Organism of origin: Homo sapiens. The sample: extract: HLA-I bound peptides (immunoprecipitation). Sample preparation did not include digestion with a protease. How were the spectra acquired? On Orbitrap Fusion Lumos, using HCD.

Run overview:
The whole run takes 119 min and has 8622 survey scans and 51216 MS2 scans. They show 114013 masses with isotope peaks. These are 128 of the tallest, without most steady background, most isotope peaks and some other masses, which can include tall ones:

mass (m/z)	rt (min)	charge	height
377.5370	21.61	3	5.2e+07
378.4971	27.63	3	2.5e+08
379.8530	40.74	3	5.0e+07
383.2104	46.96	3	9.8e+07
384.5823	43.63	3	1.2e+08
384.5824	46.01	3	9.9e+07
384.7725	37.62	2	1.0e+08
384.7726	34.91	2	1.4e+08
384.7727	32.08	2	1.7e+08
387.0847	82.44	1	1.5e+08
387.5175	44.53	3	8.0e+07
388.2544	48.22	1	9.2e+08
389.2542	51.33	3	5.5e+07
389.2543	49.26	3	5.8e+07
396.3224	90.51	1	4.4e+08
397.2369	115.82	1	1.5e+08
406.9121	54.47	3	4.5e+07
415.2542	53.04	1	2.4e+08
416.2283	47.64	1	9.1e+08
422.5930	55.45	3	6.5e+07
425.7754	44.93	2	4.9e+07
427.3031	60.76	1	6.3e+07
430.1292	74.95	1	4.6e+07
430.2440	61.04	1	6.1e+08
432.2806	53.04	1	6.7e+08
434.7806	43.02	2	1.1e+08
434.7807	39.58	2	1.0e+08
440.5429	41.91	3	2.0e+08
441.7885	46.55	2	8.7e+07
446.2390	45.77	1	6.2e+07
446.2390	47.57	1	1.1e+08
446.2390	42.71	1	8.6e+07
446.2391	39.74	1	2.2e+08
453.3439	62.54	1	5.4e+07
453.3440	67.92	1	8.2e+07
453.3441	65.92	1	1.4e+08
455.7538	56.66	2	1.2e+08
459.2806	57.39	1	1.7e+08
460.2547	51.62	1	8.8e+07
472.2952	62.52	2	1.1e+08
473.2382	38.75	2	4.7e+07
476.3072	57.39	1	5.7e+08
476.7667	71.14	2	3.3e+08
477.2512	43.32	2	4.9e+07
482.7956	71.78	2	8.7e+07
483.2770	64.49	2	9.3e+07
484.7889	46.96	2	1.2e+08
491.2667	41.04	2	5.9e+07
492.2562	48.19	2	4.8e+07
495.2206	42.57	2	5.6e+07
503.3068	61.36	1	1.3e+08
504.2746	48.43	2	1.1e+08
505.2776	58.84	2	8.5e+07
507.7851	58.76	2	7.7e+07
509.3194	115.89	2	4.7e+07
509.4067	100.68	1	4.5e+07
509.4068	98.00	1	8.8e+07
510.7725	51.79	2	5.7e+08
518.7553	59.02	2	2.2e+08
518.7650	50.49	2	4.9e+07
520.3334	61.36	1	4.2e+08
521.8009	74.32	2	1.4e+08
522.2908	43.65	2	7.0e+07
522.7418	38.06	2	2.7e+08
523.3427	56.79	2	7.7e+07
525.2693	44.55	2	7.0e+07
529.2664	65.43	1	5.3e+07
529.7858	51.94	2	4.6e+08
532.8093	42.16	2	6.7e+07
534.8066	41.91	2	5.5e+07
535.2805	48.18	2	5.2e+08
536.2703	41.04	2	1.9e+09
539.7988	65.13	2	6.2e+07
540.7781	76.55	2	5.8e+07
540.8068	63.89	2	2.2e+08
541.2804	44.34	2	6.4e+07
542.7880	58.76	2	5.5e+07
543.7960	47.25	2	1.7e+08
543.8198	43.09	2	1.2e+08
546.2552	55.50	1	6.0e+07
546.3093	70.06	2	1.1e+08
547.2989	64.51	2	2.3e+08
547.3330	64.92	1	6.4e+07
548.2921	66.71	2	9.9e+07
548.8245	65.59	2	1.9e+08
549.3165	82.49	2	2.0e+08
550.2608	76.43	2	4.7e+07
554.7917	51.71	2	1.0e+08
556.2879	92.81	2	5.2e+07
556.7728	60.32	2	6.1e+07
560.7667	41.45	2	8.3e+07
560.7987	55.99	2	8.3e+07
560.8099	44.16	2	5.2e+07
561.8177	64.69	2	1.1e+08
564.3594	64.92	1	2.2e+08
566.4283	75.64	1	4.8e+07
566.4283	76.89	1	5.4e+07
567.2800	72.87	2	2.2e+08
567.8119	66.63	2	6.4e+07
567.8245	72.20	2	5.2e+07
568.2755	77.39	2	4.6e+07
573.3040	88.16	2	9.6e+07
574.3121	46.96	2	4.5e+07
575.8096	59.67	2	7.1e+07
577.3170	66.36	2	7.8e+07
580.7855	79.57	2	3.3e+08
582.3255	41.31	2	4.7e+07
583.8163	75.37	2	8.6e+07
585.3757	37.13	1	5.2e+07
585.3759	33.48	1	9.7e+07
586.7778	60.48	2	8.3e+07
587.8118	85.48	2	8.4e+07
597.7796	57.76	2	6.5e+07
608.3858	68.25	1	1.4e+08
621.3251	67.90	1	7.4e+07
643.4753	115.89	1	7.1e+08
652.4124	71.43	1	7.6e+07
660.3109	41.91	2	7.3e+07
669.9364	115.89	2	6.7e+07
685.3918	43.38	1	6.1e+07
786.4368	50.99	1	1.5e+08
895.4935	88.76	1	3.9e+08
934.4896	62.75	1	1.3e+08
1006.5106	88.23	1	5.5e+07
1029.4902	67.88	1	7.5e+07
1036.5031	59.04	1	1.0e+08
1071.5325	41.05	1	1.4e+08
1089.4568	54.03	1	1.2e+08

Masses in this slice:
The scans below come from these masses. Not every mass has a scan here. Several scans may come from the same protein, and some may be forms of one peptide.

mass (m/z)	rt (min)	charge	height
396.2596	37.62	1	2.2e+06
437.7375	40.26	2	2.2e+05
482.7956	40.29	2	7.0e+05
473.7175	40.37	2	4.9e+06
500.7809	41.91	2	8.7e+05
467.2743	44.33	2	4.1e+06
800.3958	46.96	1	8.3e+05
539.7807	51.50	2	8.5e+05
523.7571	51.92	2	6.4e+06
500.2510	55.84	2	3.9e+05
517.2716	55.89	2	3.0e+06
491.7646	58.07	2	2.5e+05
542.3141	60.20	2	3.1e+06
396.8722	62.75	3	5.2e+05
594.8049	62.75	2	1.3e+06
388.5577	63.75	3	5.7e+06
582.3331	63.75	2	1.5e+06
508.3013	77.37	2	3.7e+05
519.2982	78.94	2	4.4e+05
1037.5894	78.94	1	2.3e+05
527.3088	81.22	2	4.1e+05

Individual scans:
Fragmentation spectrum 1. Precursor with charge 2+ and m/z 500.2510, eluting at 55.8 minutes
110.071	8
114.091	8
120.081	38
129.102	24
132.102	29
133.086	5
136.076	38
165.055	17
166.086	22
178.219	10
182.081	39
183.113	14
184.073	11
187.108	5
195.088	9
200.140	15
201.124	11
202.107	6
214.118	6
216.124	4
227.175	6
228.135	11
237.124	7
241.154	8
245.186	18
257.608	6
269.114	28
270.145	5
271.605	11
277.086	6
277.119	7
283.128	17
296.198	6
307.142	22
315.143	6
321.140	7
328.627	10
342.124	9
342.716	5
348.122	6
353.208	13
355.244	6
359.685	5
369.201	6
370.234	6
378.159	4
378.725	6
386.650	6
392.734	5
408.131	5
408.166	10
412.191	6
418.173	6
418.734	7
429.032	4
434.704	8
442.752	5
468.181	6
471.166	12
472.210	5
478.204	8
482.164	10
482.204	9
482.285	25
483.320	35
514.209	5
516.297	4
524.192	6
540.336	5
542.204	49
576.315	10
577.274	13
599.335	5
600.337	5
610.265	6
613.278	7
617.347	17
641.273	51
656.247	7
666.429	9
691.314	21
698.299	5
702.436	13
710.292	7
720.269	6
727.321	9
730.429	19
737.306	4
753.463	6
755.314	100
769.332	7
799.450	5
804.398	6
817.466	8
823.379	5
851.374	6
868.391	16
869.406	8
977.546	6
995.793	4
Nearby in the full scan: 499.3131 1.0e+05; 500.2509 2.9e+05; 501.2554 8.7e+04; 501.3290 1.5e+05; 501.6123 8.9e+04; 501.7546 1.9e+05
Best match: GHM(+15.99)EAVNLL 99%
Source protein: AP-2 complex subunit alpha-1 (AP2A1, O95782) (or a close relative)
Matched peaks: imm(H) (110.071), y1-H2O (114.091), y1 (132.102), b2 (195.088), y2-H2O (227.175), y2 (245.186), b5 2+ (271.605), b6 2+ (321.140), b3 (342.124), internal M(+15.99)EA (348.122), b7 2+ (378.159), b8 2+ (434.704), b4 (471.166), b5-CH4SO (478.204), a5 (514.209), b5-H2O (524.192), b5 (542.204), b6-CH4SO (577.274), a6 (613.278), b6 (641.273), b7-CH4SO (691.314), a7 (727.321), b7-H2O (737.306), b7 (755.314), b8-CH4SO (804.398), b8-NH3 (851.374), b8 (868.391)

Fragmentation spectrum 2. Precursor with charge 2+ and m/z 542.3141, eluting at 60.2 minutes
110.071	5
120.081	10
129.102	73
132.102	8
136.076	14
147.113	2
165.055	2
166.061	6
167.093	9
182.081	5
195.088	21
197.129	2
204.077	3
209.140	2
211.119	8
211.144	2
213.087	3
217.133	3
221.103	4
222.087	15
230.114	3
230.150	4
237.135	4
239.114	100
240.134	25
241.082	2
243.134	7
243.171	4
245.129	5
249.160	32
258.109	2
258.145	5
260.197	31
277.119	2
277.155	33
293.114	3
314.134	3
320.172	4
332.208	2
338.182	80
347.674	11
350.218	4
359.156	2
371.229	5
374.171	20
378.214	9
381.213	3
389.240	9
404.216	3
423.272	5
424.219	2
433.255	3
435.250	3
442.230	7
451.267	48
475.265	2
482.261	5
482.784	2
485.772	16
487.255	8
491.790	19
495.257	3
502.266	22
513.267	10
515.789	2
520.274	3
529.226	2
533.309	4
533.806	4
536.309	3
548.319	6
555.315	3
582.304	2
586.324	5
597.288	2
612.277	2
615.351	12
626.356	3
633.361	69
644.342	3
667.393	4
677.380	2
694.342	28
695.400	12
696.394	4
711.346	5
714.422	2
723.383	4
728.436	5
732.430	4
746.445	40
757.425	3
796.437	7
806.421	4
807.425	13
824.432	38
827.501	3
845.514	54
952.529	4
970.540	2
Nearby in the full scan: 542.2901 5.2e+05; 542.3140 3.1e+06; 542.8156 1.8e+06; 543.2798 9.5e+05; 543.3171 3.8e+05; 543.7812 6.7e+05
Best match: THVLPFEKI 99%
Source protein: All-trans-retinol dehydrogenase [NAD(+)] ADH1B (ADH1B, P00325) (or a close relative)
Matched peaks: imm(H) (110.071), imm(F) (120.081), y1 (132.102), internal HV-CO (209.140), a2 (211.119), internal LP (211.144), b4-H2O 2+ (217.133), b2-H2O (221.103), internal EK-CO (230.150), internal HV (237.135), b2 (239.114), internal EK-H2O (240.134), y2-NH3 (243.171), internal PF (245.129), internal EK (258.145), y2 (260.197), internal FE (277.119), b3-H2O (320.172), b3 (338.182), internal HVL (350.218), y3-H2O (371.229), internal PFE (374.171), y3 (389.240), a4 (423.272), b4-H2O (433.255), b4 (451.267), y8-H2O 2+ (482.784), internal LPFE (487.255), y8 2+ (491.790), internal PFEK (502.266), prec-H2O 2+ (533.309), prec-NH3 2+ (533.806), y4 (536.309), b5 (548.319), y5-H2O (615.351), y5 (633.361), b6-H2O (677.380), y6-H2O (728.436), y6 (746.445), a7 (796.437), b7-H2O (806.421), b7 (824.432), y7-H2O (827.501), y7 (845.514), b8 (952.529)

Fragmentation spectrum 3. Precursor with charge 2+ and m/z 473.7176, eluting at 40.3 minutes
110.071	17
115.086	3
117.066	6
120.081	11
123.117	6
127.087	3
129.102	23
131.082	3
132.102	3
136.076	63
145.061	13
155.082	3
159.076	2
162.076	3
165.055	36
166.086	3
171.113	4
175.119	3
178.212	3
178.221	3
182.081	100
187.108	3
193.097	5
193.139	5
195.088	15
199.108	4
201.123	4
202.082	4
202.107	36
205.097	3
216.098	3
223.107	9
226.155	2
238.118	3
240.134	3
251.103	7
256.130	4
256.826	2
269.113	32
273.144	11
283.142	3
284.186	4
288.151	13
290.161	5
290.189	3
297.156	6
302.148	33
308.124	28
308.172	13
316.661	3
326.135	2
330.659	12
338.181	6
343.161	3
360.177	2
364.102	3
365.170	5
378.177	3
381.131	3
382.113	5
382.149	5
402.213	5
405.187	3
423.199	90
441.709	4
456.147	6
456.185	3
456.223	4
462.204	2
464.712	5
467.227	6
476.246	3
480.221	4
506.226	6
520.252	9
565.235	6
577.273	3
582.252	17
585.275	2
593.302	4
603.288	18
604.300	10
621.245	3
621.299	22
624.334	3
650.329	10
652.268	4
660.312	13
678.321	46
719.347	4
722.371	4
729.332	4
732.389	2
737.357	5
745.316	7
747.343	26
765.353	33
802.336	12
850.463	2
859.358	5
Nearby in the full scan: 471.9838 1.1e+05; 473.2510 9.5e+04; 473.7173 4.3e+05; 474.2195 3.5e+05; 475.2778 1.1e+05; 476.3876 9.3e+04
Best match: HGIDPTGSY 99%
Source protein: Tubulin beta-2A chain (TUBB2A, Q13885) (or a close relative)
Matched peaks: imm(H) (110.071), internal GS-CO (117.066), internal TG-CO (131.082), imm(Y) (136.076), internal GS (145.061), internal TG (159.076), internal GI (171.113), y1 (182.081), b2 (195.088), internal PT (199.108), internal PTG-H2O (238.118), y2-H2O (251.103), internal PTG (256.130), y2 (269.113), b3-H2O (290.161), b6-H2O 2+ (302.148), y3-H2O (308.124), b3 (308.172), y3 (326.135), b7-H2O 2+ (330.659), internal PTGS (343.161), b4-H2O (405.187), b4 (423.199), prec-H2O 2+ (464.712), y5-H2O (506.226), b5 (520.252), a6 (593.302), b6-H2O (603.288), y6-H2O (621.245), b6 (621.299), a7 (650.329), b7-H2O (660.312), b7 (678.321), a8 (737.357), b8-H2O (747.343), b8 (765.353)

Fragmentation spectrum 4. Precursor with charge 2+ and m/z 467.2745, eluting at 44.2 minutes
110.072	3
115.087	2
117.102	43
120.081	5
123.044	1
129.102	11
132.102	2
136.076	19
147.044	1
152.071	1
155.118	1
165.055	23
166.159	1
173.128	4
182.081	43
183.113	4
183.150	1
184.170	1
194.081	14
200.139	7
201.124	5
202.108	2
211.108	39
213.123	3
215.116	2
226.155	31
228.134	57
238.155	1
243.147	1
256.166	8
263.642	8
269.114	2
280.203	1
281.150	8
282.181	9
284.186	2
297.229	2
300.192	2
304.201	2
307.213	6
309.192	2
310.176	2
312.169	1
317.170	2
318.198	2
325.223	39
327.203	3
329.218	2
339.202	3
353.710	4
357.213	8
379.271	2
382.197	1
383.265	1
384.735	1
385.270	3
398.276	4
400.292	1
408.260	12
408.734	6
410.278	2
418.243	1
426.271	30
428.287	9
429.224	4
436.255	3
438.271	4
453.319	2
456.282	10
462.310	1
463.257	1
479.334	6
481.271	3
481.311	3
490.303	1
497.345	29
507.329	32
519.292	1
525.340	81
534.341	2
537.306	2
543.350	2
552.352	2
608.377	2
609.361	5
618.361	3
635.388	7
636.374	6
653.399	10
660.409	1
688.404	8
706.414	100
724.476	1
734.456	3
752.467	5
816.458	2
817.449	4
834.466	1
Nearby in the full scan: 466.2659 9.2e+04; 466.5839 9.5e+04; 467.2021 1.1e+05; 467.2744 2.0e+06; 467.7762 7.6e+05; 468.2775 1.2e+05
Best match: VQPKVTVY 99%
Source protein: HLA class II histocompatibility antigen, DRB1 beta chain (HLA-DRB1, P01911) (or a close relative)
Matched peaks: imm(Y) (136.076), internal VT-CO (173.128), y1 (182.081), internal VT-H2O (183.113), a2 (200.139), internal VT (201.124), b2-NH3 (211.108), internal PK (226.155), b2 (228.134), y2 (281.150), internal VTV-H2O (282.181), internal VTV (300.192), b6-H2O 2+ (318.198), internal PKV (325.223), b6 2+ (327.203), internal KVT (329.218), y6 2+ (353.710), y3 (382.197), y7-H2O 2+ (408.734), internal PKVT (426.271), internal KVTV (428.287), b4-NH3 (436.255), y4-H2O (463.257), y4 (481.271), internal PKVTV (525.340), b5-H2O (534.341), b5 (552.352), y5 (609.361), b6-H2O (635.388), b6-NH3 (636.374), b6 (653.399), y6-H2O (688.404), y6 (706.414), a7 (724.476), b7-H2O (734.456), b7 (752.467), y7-H2O (816.458), y7-NH3 (817.449), y7 (834.466)

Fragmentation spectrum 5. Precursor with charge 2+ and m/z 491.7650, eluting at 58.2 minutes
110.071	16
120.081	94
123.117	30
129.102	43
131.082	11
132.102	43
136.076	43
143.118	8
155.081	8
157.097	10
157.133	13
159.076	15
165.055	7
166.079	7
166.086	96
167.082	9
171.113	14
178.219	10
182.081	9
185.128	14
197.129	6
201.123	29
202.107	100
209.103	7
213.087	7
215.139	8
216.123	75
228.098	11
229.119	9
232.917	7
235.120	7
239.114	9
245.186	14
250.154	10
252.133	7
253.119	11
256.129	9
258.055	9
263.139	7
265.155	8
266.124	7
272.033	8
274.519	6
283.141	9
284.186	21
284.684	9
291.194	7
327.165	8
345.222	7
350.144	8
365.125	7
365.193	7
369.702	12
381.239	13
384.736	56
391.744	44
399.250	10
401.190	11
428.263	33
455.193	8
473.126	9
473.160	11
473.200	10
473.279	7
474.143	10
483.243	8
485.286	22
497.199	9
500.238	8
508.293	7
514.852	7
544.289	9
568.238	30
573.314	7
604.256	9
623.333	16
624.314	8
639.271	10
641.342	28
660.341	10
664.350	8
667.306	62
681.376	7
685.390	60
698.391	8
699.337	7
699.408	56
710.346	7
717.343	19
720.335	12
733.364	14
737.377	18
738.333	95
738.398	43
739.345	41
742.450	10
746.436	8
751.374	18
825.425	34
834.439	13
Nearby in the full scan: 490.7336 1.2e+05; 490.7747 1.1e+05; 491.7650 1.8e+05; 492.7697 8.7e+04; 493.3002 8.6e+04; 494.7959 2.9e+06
Best match: THEEAVAIL 95%
Source protein: Multiple PDZ domain protein (MPDZ, O75970) (or a close relative)
Matched peaks: imm(H) (110.071), y1 (132.102), b2 (239.114), y2 (245.186), b3-H2O (350.144), b4 (497.199), b5 (568.238), b6 (667.306), b7-H2O (720.335)

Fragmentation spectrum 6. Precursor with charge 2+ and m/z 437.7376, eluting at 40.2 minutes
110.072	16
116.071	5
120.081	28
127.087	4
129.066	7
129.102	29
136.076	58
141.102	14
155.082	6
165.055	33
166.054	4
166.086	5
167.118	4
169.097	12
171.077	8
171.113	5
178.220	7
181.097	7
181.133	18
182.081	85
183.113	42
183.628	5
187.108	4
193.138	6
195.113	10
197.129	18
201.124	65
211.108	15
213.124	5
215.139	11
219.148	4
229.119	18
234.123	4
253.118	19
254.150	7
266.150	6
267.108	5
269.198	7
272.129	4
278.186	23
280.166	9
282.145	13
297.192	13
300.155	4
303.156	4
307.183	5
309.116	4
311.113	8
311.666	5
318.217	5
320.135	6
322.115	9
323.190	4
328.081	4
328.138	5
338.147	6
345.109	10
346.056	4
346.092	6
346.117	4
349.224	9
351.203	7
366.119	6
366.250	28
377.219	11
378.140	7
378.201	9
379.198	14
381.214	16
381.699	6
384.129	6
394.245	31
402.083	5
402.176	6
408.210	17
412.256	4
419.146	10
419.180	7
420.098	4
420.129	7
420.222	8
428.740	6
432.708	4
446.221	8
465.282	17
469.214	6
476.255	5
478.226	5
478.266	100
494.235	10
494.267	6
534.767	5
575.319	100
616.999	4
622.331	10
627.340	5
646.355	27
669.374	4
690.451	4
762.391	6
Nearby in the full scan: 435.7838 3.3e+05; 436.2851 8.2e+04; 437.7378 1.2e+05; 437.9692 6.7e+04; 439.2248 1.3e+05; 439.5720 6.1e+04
Best match: EVAPPKAY 99%
Source protein: All-trans-retinol dehydrogenase [NAD(+)] ADH1B (ADH1B, P00325)
Matched peaks: imm(Y) (136.076), internal AP-CO (141.102), internal PP-CO (167.118), internal AP (169.097), internal VA (171.113), y1 (182.081), internal PP (195.113), a2 (201.124), b2-H2O (211.108), b2 (229.119), y2 (253.118), internal APP (266.150), b3-H2O (282.145), internal PKA (297.192), b3 (300.155), b4-H2O (379.198), y3 (381.214), internal APPK (394.245), b5-H2O (476.255), y4 (478.266), y5 (575.319), y6 (646.355)

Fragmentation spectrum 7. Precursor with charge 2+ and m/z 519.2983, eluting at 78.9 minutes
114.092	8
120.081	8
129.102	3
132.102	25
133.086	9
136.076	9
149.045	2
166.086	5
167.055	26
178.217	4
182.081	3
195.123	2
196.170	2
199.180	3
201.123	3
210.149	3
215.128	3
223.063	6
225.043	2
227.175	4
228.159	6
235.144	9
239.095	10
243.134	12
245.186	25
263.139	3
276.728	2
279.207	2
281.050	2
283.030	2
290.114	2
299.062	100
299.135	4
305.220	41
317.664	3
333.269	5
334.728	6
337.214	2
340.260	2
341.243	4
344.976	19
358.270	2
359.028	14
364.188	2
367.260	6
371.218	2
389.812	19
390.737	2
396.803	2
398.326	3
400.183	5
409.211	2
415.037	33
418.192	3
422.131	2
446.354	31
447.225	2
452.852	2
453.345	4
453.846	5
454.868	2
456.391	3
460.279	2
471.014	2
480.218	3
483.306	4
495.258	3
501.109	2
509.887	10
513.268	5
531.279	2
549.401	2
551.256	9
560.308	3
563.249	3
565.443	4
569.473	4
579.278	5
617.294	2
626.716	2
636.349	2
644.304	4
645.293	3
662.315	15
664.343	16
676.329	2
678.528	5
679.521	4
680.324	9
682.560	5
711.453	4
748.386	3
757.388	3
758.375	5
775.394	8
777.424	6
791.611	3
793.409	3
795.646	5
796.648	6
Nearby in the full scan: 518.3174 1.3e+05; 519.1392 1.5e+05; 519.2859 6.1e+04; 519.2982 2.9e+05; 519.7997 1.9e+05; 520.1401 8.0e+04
Best match: VYTTNTILL 99%
Source protein: Desmocollin-2 (DSC2, Q02487)
Matched peaks: y1-H2O (114.092), y1 (132.102), imm(Y) (136.076), y2-H2O (227.175), a2 (235.144), y2 (245.186), b2 (263.139), y3-H2O (340.260), y3 (358.270), b3 (364.188), b4-H2O (447.225), b5 (579.278), b6-H2O (662.315), b6 (680.324), b7-H2O (775.394), b7 (793.409)

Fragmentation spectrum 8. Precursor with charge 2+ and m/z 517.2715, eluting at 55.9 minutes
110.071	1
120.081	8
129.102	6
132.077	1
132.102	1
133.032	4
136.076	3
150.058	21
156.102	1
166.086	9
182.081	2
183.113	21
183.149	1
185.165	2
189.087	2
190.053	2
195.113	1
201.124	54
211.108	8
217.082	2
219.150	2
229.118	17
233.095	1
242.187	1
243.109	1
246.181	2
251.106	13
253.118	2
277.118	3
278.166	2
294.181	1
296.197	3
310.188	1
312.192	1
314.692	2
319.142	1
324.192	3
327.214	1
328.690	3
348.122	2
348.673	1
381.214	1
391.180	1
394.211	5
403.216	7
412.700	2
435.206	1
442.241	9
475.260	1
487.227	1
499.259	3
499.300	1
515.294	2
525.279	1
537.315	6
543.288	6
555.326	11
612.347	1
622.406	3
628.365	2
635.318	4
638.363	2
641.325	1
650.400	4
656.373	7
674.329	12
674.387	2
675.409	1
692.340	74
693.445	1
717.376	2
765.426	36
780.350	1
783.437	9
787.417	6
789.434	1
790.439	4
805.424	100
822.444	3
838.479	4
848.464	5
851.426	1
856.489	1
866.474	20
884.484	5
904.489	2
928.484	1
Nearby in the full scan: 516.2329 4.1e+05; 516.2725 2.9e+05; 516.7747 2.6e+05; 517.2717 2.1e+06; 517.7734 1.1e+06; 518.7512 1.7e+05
Best match: EVIGRLDTM 99%
Source protein: All-trans-retinol dehydrogenase [NAD(+)] ADH1B (ADH1B, P00325) (or a close relative)
Matched peaks: y1 (150.058), internal DT-CO (189.087), a2 (201.124), b2-H2O (211.108), internal DT (217.082), b2 (229.118), y2-H2O (233.095), y2 (251.106), b5 2+ (278.166), b3-H2O (324.192), internal IGR (327.214), y3-H2O (348.122), b4-H2O (381.214), y7-H2O 2+ (394.211), y7 2+ (403.216), internal GRLD (442.241), b5-H2O (537.315), b5 (555.326), y5 (635.318), b6-H2O (650.400), y6-H2O (674.329), y6 (692.340), b7-H2O (765.426), b7 (783.437), y7-H2O (787.417), y7 (805.424), a8 (856.489), b8-H2O (866.474), b8 (884.484), y8 (904.489)

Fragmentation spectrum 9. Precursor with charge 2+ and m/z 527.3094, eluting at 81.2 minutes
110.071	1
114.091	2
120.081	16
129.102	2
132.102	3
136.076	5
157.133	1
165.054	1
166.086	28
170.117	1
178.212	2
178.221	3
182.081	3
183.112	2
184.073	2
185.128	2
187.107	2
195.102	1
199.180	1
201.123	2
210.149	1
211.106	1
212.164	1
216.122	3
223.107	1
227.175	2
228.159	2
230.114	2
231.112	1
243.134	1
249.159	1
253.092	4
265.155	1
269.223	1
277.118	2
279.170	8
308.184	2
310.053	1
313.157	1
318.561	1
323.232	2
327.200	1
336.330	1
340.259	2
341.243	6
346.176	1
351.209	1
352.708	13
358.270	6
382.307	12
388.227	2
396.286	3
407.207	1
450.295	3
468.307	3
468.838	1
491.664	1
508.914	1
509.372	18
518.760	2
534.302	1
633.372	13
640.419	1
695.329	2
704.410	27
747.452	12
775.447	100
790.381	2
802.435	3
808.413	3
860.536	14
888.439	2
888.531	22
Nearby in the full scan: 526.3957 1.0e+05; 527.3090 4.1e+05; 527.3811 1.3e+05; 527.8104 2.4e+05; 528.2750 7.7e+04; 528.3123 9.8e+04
Best match: RYLTVAAIF 98%
Source protein: Tubulin beta-2A chain (TUBB2A, Q13885) (or a close relative)
Matched peaks: imm(F) (120.081), imm(Y) (136.076), internal AI-CO (157.133), y1 (166.086), internal TV-H2O (183.112), internal AI (185.128), internal TV (201.123), y2 (279.170), b5-H2O 2+ (308.184), b6 2+ (352.708), b7 2+ (388.227), b4 (534.302), b5 (633.372), b6 (704.410), a7 (747.452), b7 (775.447), a8 (860.536), b8 (888.531)

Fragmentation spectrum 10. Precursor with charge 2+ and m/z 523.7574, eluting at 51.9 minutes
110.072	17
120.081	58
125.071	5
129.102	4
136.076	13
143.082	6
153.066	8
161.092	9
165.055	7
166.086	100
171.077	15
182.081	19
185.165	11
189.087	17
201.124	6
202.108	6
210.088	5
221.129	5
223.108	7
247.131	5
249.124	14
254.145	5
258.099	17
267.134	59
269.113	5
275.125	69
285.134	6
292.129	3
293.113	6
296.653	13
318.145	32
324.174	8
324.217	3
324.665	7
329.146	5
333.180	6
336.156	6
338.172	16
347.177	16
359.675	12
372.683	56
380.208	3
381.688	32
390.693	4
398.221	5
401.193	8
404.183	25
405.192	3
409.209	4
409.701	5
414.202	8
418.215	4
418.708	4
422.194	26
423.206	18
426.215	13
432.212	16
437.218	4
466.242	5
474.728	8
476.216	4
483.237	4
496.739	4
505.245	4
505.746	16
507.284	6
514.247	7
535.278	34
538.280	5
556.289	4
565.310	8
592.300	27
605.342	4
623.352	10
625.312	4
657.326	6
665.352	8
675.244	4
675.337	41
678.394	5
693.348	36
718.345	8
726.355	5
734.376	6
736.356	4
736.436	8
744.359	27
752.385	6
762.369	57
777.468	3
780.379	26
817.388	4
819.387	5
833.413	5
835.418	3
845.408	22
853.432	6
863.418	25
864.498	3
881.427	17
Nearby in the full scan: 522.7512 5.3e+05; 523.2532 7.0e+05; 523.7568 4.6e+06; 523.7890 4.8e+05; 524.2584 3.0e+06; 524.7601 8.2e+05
Best match: HHFLGTSTF 99%
Source protein: All-trans-retinol dehydrogenase [NAD(+)] ADH1B (ADH1B, P00325)
Matched peaks: imm(H) (110.072), imm(F) (120.081), internal TS-CO (161.092), y1 (166.086), internal TS-H2O (171.077), internal TS (189.087), a2 (247.131), y2-H2O (249.124), y2 (267.134), b2 (275.125), internal HF (285.134), b5 2+ (296.653), y3-H2O (336.156), b6-H2O 2+ (338.172), b6 2+ (347.177), b7-H2O 2+ (381.688), b7 2+ (390.693), internal HFL (398.221), b3-H2O (404.183), b3 (422.194), b8-H2O 2+ (432.212), a4 (507.284), b4 (535.278), b5 (592.300), a6 (665.352), b6-H2O (675.337), b6 (693.348), a7 (752.385), b7-H2O (762.369), b7 (780.379), a8 (853.432), b8-H2O (863.418), b8 (881.427)

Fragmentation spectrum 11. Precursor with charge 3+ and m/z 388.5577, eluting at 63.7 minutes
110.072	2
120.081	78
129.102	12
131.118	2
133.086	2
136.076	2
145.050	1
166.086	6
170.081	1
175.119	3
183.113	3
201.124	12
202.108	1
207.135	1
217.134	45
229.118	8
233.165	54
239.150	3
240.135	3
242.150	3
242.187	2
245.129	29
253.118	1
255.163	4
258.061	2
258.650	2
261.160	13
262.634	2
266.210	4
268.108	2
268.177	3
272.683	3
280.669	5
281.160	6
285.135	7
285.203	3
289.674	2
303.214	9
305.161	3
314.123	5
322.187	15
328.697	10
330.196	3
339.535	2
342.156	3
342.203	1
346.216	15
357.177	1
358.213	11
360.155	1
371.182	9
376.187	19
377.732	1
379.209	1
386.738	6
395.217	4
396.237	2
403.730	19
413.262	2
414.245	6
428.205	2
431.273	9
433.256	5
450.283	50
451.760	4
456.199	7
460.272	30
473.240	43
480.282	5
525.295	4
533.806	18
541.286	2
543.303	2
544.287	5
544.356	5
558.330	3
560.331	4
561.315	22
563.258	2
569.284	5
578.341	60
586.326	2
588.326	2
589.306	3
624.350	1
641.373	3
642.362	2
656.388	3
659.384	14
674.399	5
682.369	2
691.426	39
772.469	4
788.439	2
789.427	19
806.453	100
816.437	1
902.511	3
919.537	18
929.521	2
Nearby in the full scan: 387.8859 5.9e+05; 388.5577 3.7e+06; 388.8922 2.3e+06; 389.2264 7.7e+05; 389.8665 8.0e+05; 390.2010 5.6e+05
Best match: PFLDIQKRF 99%
Source protein: NADH dehydrogenase [ubiquinone] iron-sulfur protein 5 (NDUFS5, O43920)
Matched peaks: imm(F) (120.081), y1 (166.086), internal LD-CO (201.124), a2 (217.134), internal LD (229.118), internal FL-CO (233.165), internal IQ (242.150), b2 (245.129), internal FL (261.160), y4-NH3 2+ (281.160), internal KR (285.203), y4 2+ (289.674), y2-NH3 (305.161), y2 (322.187), internal LDI (342.203), y5 2+ (346.216), internal DIQ (357.177), b3 (358.213), internal FLD (376.187), y6-NH3 2+ (395.217), y6 2+ (403.730), internal QKR (413.262), y3-NH3 (433.256), y3 (450.283), y7-NH3 2+ (451.760), y7 2+ (460.272), b4 (473.240), y8-NH3 2+ (525.295), y8 2+ (533.806), a5 (558.330), y4-H2O (560.331), y4-NH3 (561.315), y4 (578.341), b5 (586.326), y5-NH3 (674.399), y5 (691.426), y6-H2O (788.439), y6-NH3 (789.427), y6 (806.453), y7-NH3 (902.511), y7 (919.537)

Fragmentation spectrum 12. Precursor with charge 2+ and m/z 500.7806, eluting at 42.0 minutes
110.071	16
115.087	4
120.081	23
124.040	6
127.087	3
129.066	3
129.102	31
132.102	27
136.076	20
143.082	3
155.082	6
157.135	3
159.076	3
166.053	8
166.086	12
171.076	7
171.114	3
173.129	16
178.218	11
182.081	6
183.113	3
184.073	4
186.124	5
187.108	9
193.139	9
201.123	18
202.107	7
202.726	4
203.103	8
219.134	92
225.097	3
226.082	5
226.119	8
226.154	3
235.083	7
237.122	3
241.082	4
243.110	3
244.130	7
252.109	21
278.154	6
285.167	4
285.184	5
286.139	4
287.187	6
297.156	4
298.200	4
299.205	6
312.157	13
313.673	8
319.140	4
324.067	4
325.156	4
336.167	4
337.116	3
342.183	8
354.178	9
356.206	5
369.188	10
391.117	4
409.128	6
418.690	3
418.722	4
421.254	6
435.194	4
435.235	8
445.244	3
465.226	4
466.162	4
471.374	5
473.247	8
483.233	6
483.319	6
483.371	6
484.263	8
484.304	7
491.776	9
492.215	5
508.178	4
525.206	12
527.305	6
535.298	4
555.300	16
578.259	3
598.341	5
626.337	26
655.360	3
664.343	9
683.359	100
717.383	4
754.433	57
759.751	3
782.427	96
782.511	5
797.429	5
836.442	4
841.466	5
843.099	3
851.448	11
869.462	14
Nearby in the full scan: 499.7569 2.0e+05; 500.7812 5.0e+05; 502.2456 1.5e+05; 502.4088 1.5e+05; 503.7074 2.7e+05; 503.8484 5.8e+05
Best match: RQAQAAGVSL 99%
Source protein: StAR-related lipid transfer protein 8 (STARD8, Q92502)
Matched peaks: internal AA-CO (115.087), internal AG (129.066), y1 (132.102), internal AA (143.082), internal VS (187.108), y2-H2O (201.123), y2 (219.134), internal GVS-H2O (226.119), internal GVS (244.130), b5 2+ (278.154), b2 (285.167), b6 2+ (313.673), b7 2+ (342.183), b3 (356.206), b9 2+ (435.235), b4 (484.263), prec-H2O 2+ (491.776), a5 (527.305), b5 (555.300), a6 (598.341), b6 (626.337), a7 (655.360), b7 (683.359), a8 (754.433), b8 (782.427), a9 (841.466), b9-H2O (851.448), b9 (869.462)

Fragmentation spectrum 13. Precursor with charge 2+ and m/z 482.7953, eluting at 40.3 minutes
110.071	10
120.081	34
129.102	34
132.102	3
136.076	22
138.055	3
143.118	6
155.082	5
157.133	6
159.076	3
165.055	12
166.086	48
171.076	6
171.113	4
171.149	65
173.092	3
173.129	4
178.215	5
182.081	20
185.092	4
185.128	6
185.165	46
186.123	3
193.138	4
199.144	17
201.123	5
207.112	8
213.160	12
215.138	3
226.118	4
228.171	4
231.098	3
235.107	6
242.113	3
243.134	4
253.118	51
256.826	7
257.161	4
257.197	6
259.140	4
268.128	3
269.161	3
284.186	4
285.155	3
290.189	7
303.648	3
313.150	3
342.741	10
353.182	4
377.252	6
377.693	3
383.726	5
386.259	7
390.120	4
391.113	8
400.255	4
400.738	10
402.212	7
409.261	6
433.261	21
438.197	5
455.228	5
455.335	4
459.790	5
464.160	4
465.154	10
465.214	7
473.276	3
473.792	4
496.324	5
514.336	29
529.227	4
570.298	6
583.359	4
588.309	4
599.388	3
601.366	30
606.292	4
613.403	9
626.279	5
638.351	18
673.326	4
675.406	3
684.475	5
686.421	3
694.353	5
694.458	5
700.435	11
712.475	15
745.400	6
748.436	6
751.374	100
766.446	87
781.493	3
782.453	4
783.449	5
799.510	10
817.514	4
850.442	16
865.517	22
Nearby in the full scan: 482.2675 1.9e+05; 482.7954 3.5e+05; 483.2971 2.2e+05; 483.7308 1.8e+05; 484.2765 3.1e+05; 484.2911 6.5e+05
Best match: VVKKGSISF 99%
Source protein: 2-5A-dependent ribonuclease (RNASEL, Q05823)
Matched peaks: imm(F) (120.081), y1 (166.086), a2 (171.149), b2 (199.144), b4 2+ (228.171), y2-H2O (235.107), y2 (253.118), y7 2+ (383.726), b8 2+ (400.255), y8 2+ (433.261), b4 (455.335), prec-H2O 2+ (473.792), b6 (599.388), y6 (638.351), a7 (684.475), b7-H2O (694.458), b7 (712.475), y7-H2O (748.436), y7 (766.446), b8-H2O (781.493), b8 (799.510), y8 (865.517)

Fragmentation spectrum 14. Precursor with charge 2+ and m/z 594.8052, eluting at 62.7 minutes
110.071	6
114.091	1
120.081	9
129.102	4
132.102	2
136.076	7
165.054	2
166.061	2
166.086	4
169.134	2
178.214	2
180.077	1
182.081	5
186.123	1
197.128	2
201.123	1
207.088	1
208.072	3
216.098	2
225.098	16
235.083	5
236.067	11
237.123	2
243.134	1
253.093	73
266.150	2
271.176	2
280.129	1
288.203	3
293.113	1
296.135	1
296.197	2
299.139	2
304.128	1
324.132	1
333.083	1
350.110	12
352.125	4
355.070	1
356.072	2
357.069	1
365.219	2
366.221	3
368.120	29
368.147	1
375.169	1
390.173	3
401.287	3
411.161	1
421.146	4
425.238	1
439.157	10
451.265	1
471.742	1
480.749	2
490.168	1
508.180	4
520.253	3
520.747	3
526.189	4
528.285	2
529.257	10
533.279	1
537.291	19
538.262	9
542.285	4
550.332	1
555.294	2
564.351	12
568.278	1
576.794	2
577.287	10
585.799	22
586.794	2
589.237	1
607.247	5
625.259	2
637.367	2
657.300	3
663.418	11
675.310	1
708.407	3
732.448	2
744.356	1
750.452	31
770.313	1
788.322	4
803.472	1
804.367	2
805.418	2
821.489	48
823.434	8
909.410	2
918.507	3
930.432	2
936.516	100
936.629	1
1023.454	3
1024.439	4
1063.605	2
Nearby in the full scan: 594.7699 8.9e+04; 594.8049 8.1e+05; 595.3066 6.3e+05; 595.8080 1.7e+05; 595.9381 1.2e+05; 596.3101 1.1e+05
Best match: DHDASVYLRL 99%
Source protein: Sarcosine dehydrogenase, mitochondrial (SARDH, Q9UL12)
Matched peaks: imm(H) (110.071), y1-H2O (114.091), y1 (132.102), imm(Y) (136.076), a2 (225.098), b2-H2O (235.083), b2 (253.093), y2-NH3 (271.176), y2 (288.203), b6-H2O 2+ (304.128), internal HDA (324.132), b3-H2O (350.110), b3 (368.120), y3 (401.287), a4 (411.161), b4-H2O (421.146), b4 (439.157), b5-H2O (508.180), b9-H2O 2+ (520.253), b9-NH3 2+ (520.747), b5 (526.189), y9-H2O 2+ (528.285), b9 2+ (529.257), y9 2+ (537.291), y4 (564.351), prec-H2O 2+ (585.799), b6-H2O (607.247), b6 (625.259), y5 (663.418), y6-H2O (732.448), y6 (750.452), b7-H2O (770.313), b7 (788.322), y7-H2O (803.472), y7 (821.489), y8-H2O (918.507), y8 (936.516)

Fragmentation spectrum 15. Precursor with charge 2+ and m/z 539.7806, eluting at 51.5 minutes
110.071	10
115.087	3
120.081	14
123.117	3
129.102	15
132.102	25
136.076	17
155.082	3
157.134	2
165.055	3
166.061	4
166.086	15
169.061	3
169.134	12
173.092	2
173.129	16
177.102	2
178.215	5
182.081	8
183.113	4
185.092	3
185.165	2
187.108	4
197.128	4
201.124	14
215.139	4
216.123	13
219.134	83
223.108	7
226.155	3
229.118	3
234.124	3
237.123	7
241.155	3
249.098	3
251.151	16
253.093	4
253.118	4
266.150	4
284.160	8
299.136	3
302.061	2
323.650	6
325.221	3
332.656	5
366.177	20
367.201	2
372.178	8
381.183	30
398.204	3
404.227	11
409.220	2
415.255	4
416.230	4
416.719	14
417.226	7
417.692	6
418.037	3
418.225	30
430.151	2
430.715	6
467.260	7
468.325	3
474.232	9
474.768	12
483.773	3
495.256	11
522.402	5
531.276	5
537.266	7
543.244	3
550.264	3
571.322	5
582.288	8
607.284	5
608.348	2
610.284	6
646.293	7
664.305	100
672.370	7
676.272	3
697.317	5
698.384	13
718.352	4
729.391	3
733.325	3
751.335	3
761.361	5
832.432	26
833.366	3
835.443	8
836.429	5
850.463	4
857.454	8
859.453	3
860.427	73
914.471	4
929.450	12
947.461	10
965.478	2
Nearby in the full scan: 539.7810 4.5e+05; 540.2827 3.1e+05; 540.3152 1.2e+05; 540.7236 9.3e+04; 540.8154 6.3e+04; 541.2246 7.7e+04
Best match: IHDPSGGPVSL 99%
Source protein: Sarcosine dehydrogenase, mitochondrial (SARDH, Q9UL12)
Matched peaks: imm(H) (110.071), y1 (132.102), internal GP (155.082), internal PV-CO (169.134), internal PS (185.092), internal VS (187.108), internal PV (197.128), y2-H2O (201.124), y2 (219.134), b2 (251.151), internal HD (253.093), internal PVS-H2O (266.150), internal PVS (284.160), internal PSGG (299.136), b7-H2O 2+ (323.650), b7 2+ (332.656), b3 (366.177), b8-H2O 2+ (372.178), b8 2+ (381.183), y4 (415.255), b9 2+ (430.715), b10 2+ (474.232), internal PSGGPV (495.256), b5 (550.264), b6 (607.284), b7-H2O (646.293), b7 (664.305), b8 (761.361), a9 (832.432), b9 (860.427), b10-H2O (929.450), b10 (947.461), y10 (965.478)

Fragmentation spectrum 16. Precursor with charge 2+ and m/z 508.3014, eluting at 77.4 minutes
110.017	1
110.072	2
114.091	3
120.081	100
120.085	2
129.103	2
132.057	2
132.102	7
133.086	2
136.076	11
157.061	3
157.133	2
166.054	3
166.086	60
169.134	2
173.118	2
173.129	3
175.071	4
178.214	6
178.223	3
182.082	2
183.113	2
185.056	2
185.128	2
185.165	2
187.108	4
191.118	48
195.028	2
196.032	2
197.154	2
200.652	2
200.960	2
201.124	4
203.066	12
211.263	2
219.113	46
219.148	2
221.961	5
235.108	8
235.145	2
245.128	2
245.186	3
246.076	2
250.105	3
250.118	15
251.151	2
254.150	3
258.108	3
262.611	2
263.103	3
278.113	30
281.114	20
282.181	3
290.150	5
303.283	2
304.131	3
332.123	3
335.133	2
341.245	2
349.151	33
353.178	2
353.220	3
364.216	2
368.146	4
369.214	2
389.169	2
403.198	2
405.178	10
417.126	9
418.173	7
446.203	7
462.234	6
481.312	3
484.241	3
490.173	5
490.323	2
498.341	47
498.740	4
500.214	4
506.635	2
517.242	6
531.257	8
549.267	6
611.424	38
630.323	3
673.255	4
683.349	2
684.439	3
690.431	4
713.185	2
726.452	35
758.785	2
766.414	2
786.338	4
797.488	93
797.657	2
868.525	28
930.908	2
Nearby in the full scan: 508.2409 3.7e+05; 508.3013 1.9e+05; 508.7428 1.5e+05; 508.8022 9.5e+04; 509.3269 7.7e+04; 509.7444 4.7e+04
Best match: FAADIPRIL 99%
Source protein: AP-2 complex subunit alpha-1 (AP2A1, O95782)
Matched peaks: y1-H2O (114.091), imm(F) (120.081), y1 (132.102), a2 (191.118), b2 (219.113), y2 (245.186), internal AAD (258.108), b3 (290.150), b4 (405.178), y4-NH3 (481.312), y4 (498.341), y5 (611.424), y6 (726.452), y7 (797.488), y8 (868.525)

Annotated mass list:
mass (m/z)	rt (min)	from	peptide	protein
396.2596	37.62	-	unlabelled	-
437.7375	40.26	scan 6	EVAPPKAY	ADH1B
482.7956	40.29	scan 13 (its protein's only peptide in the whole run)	VVKKGSISF	RNASEL (rests on one peptide)
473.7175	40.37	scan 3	HGIDPTGSY	TUBB2A (or a close relative)
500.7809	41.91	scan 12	RQAQAAGVSL	STARD8
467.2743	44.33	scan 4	VQPKVTVY	HLA-DRB1 (or a close relative)
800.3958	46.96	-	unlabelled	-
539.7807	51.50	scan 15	IHDPSGGPVSL	SARDH
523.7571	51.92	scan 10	HHFLGTSTF	ADH1B
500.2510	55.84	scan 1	GHM(+15.99)EAVNLL	AP2A1 (or a close relative)
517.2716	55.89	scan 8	EVIGRLDTM	ADH1B (or a close relative)
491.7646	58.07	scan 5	THEEAVAIL	MPDZ (or a close relative)
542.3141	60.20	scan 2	THVLPFEKI	ADH1B (or a close relative)
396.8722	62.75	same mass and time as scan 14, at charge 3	DHDASVYLRL	SARDH
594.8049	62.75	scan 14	DHDASVYLRL	SARDH
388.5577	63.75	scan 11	PFLDIQKRF	NDUFS5
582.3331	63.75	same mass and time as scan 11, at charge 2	PFLDIQKRF	NDUFS5
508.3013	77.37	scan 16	FAADIPRIL	AP2A1
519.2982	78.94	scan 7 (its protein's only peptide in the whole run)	VYTTNTILL	DSC2 (rests on one peptide)
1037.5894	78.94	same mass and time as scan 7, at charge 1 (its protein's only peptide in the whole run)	VYTTNTILL	DSC2 (rests on one peptide)
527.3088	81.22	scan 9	RYLTVAAIF	TUBB2A (or a close relative)

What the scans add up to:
- Scans 1 and 16: 2 peptides of AP-2 complex subunit alpha-1 (AP2A1, O95782). These scans cover residues 75-83 and 147-155 of its 977 residues. 1 of the peptides could also come from a close relative.
- Scans 2, 6, 8 and 10: 4 peptides of All-trans-retinol dehydrogenase [NAD(+)] ADH1B (ADH1B, P00325). These scans cover residues 28-35, 139-147, 268-276 and 348-356 of its 375 residues. 2 of the peptides could also come from a close relative.
- Scans 3 and 9: 2 peptides of Tubulin beta-2A chain (TUBB2A, Q13885). These scans cover residues 28-36 and 309-317 of its 445 residues. Each could also come from a close relative.
- Scans 14 and 15: 2 peptides of Sarcosine dehydrogenase, mitochondrial (SARDH, Q9UL12). These scans cover residues 312-321 and 870-880 of its 918 residues.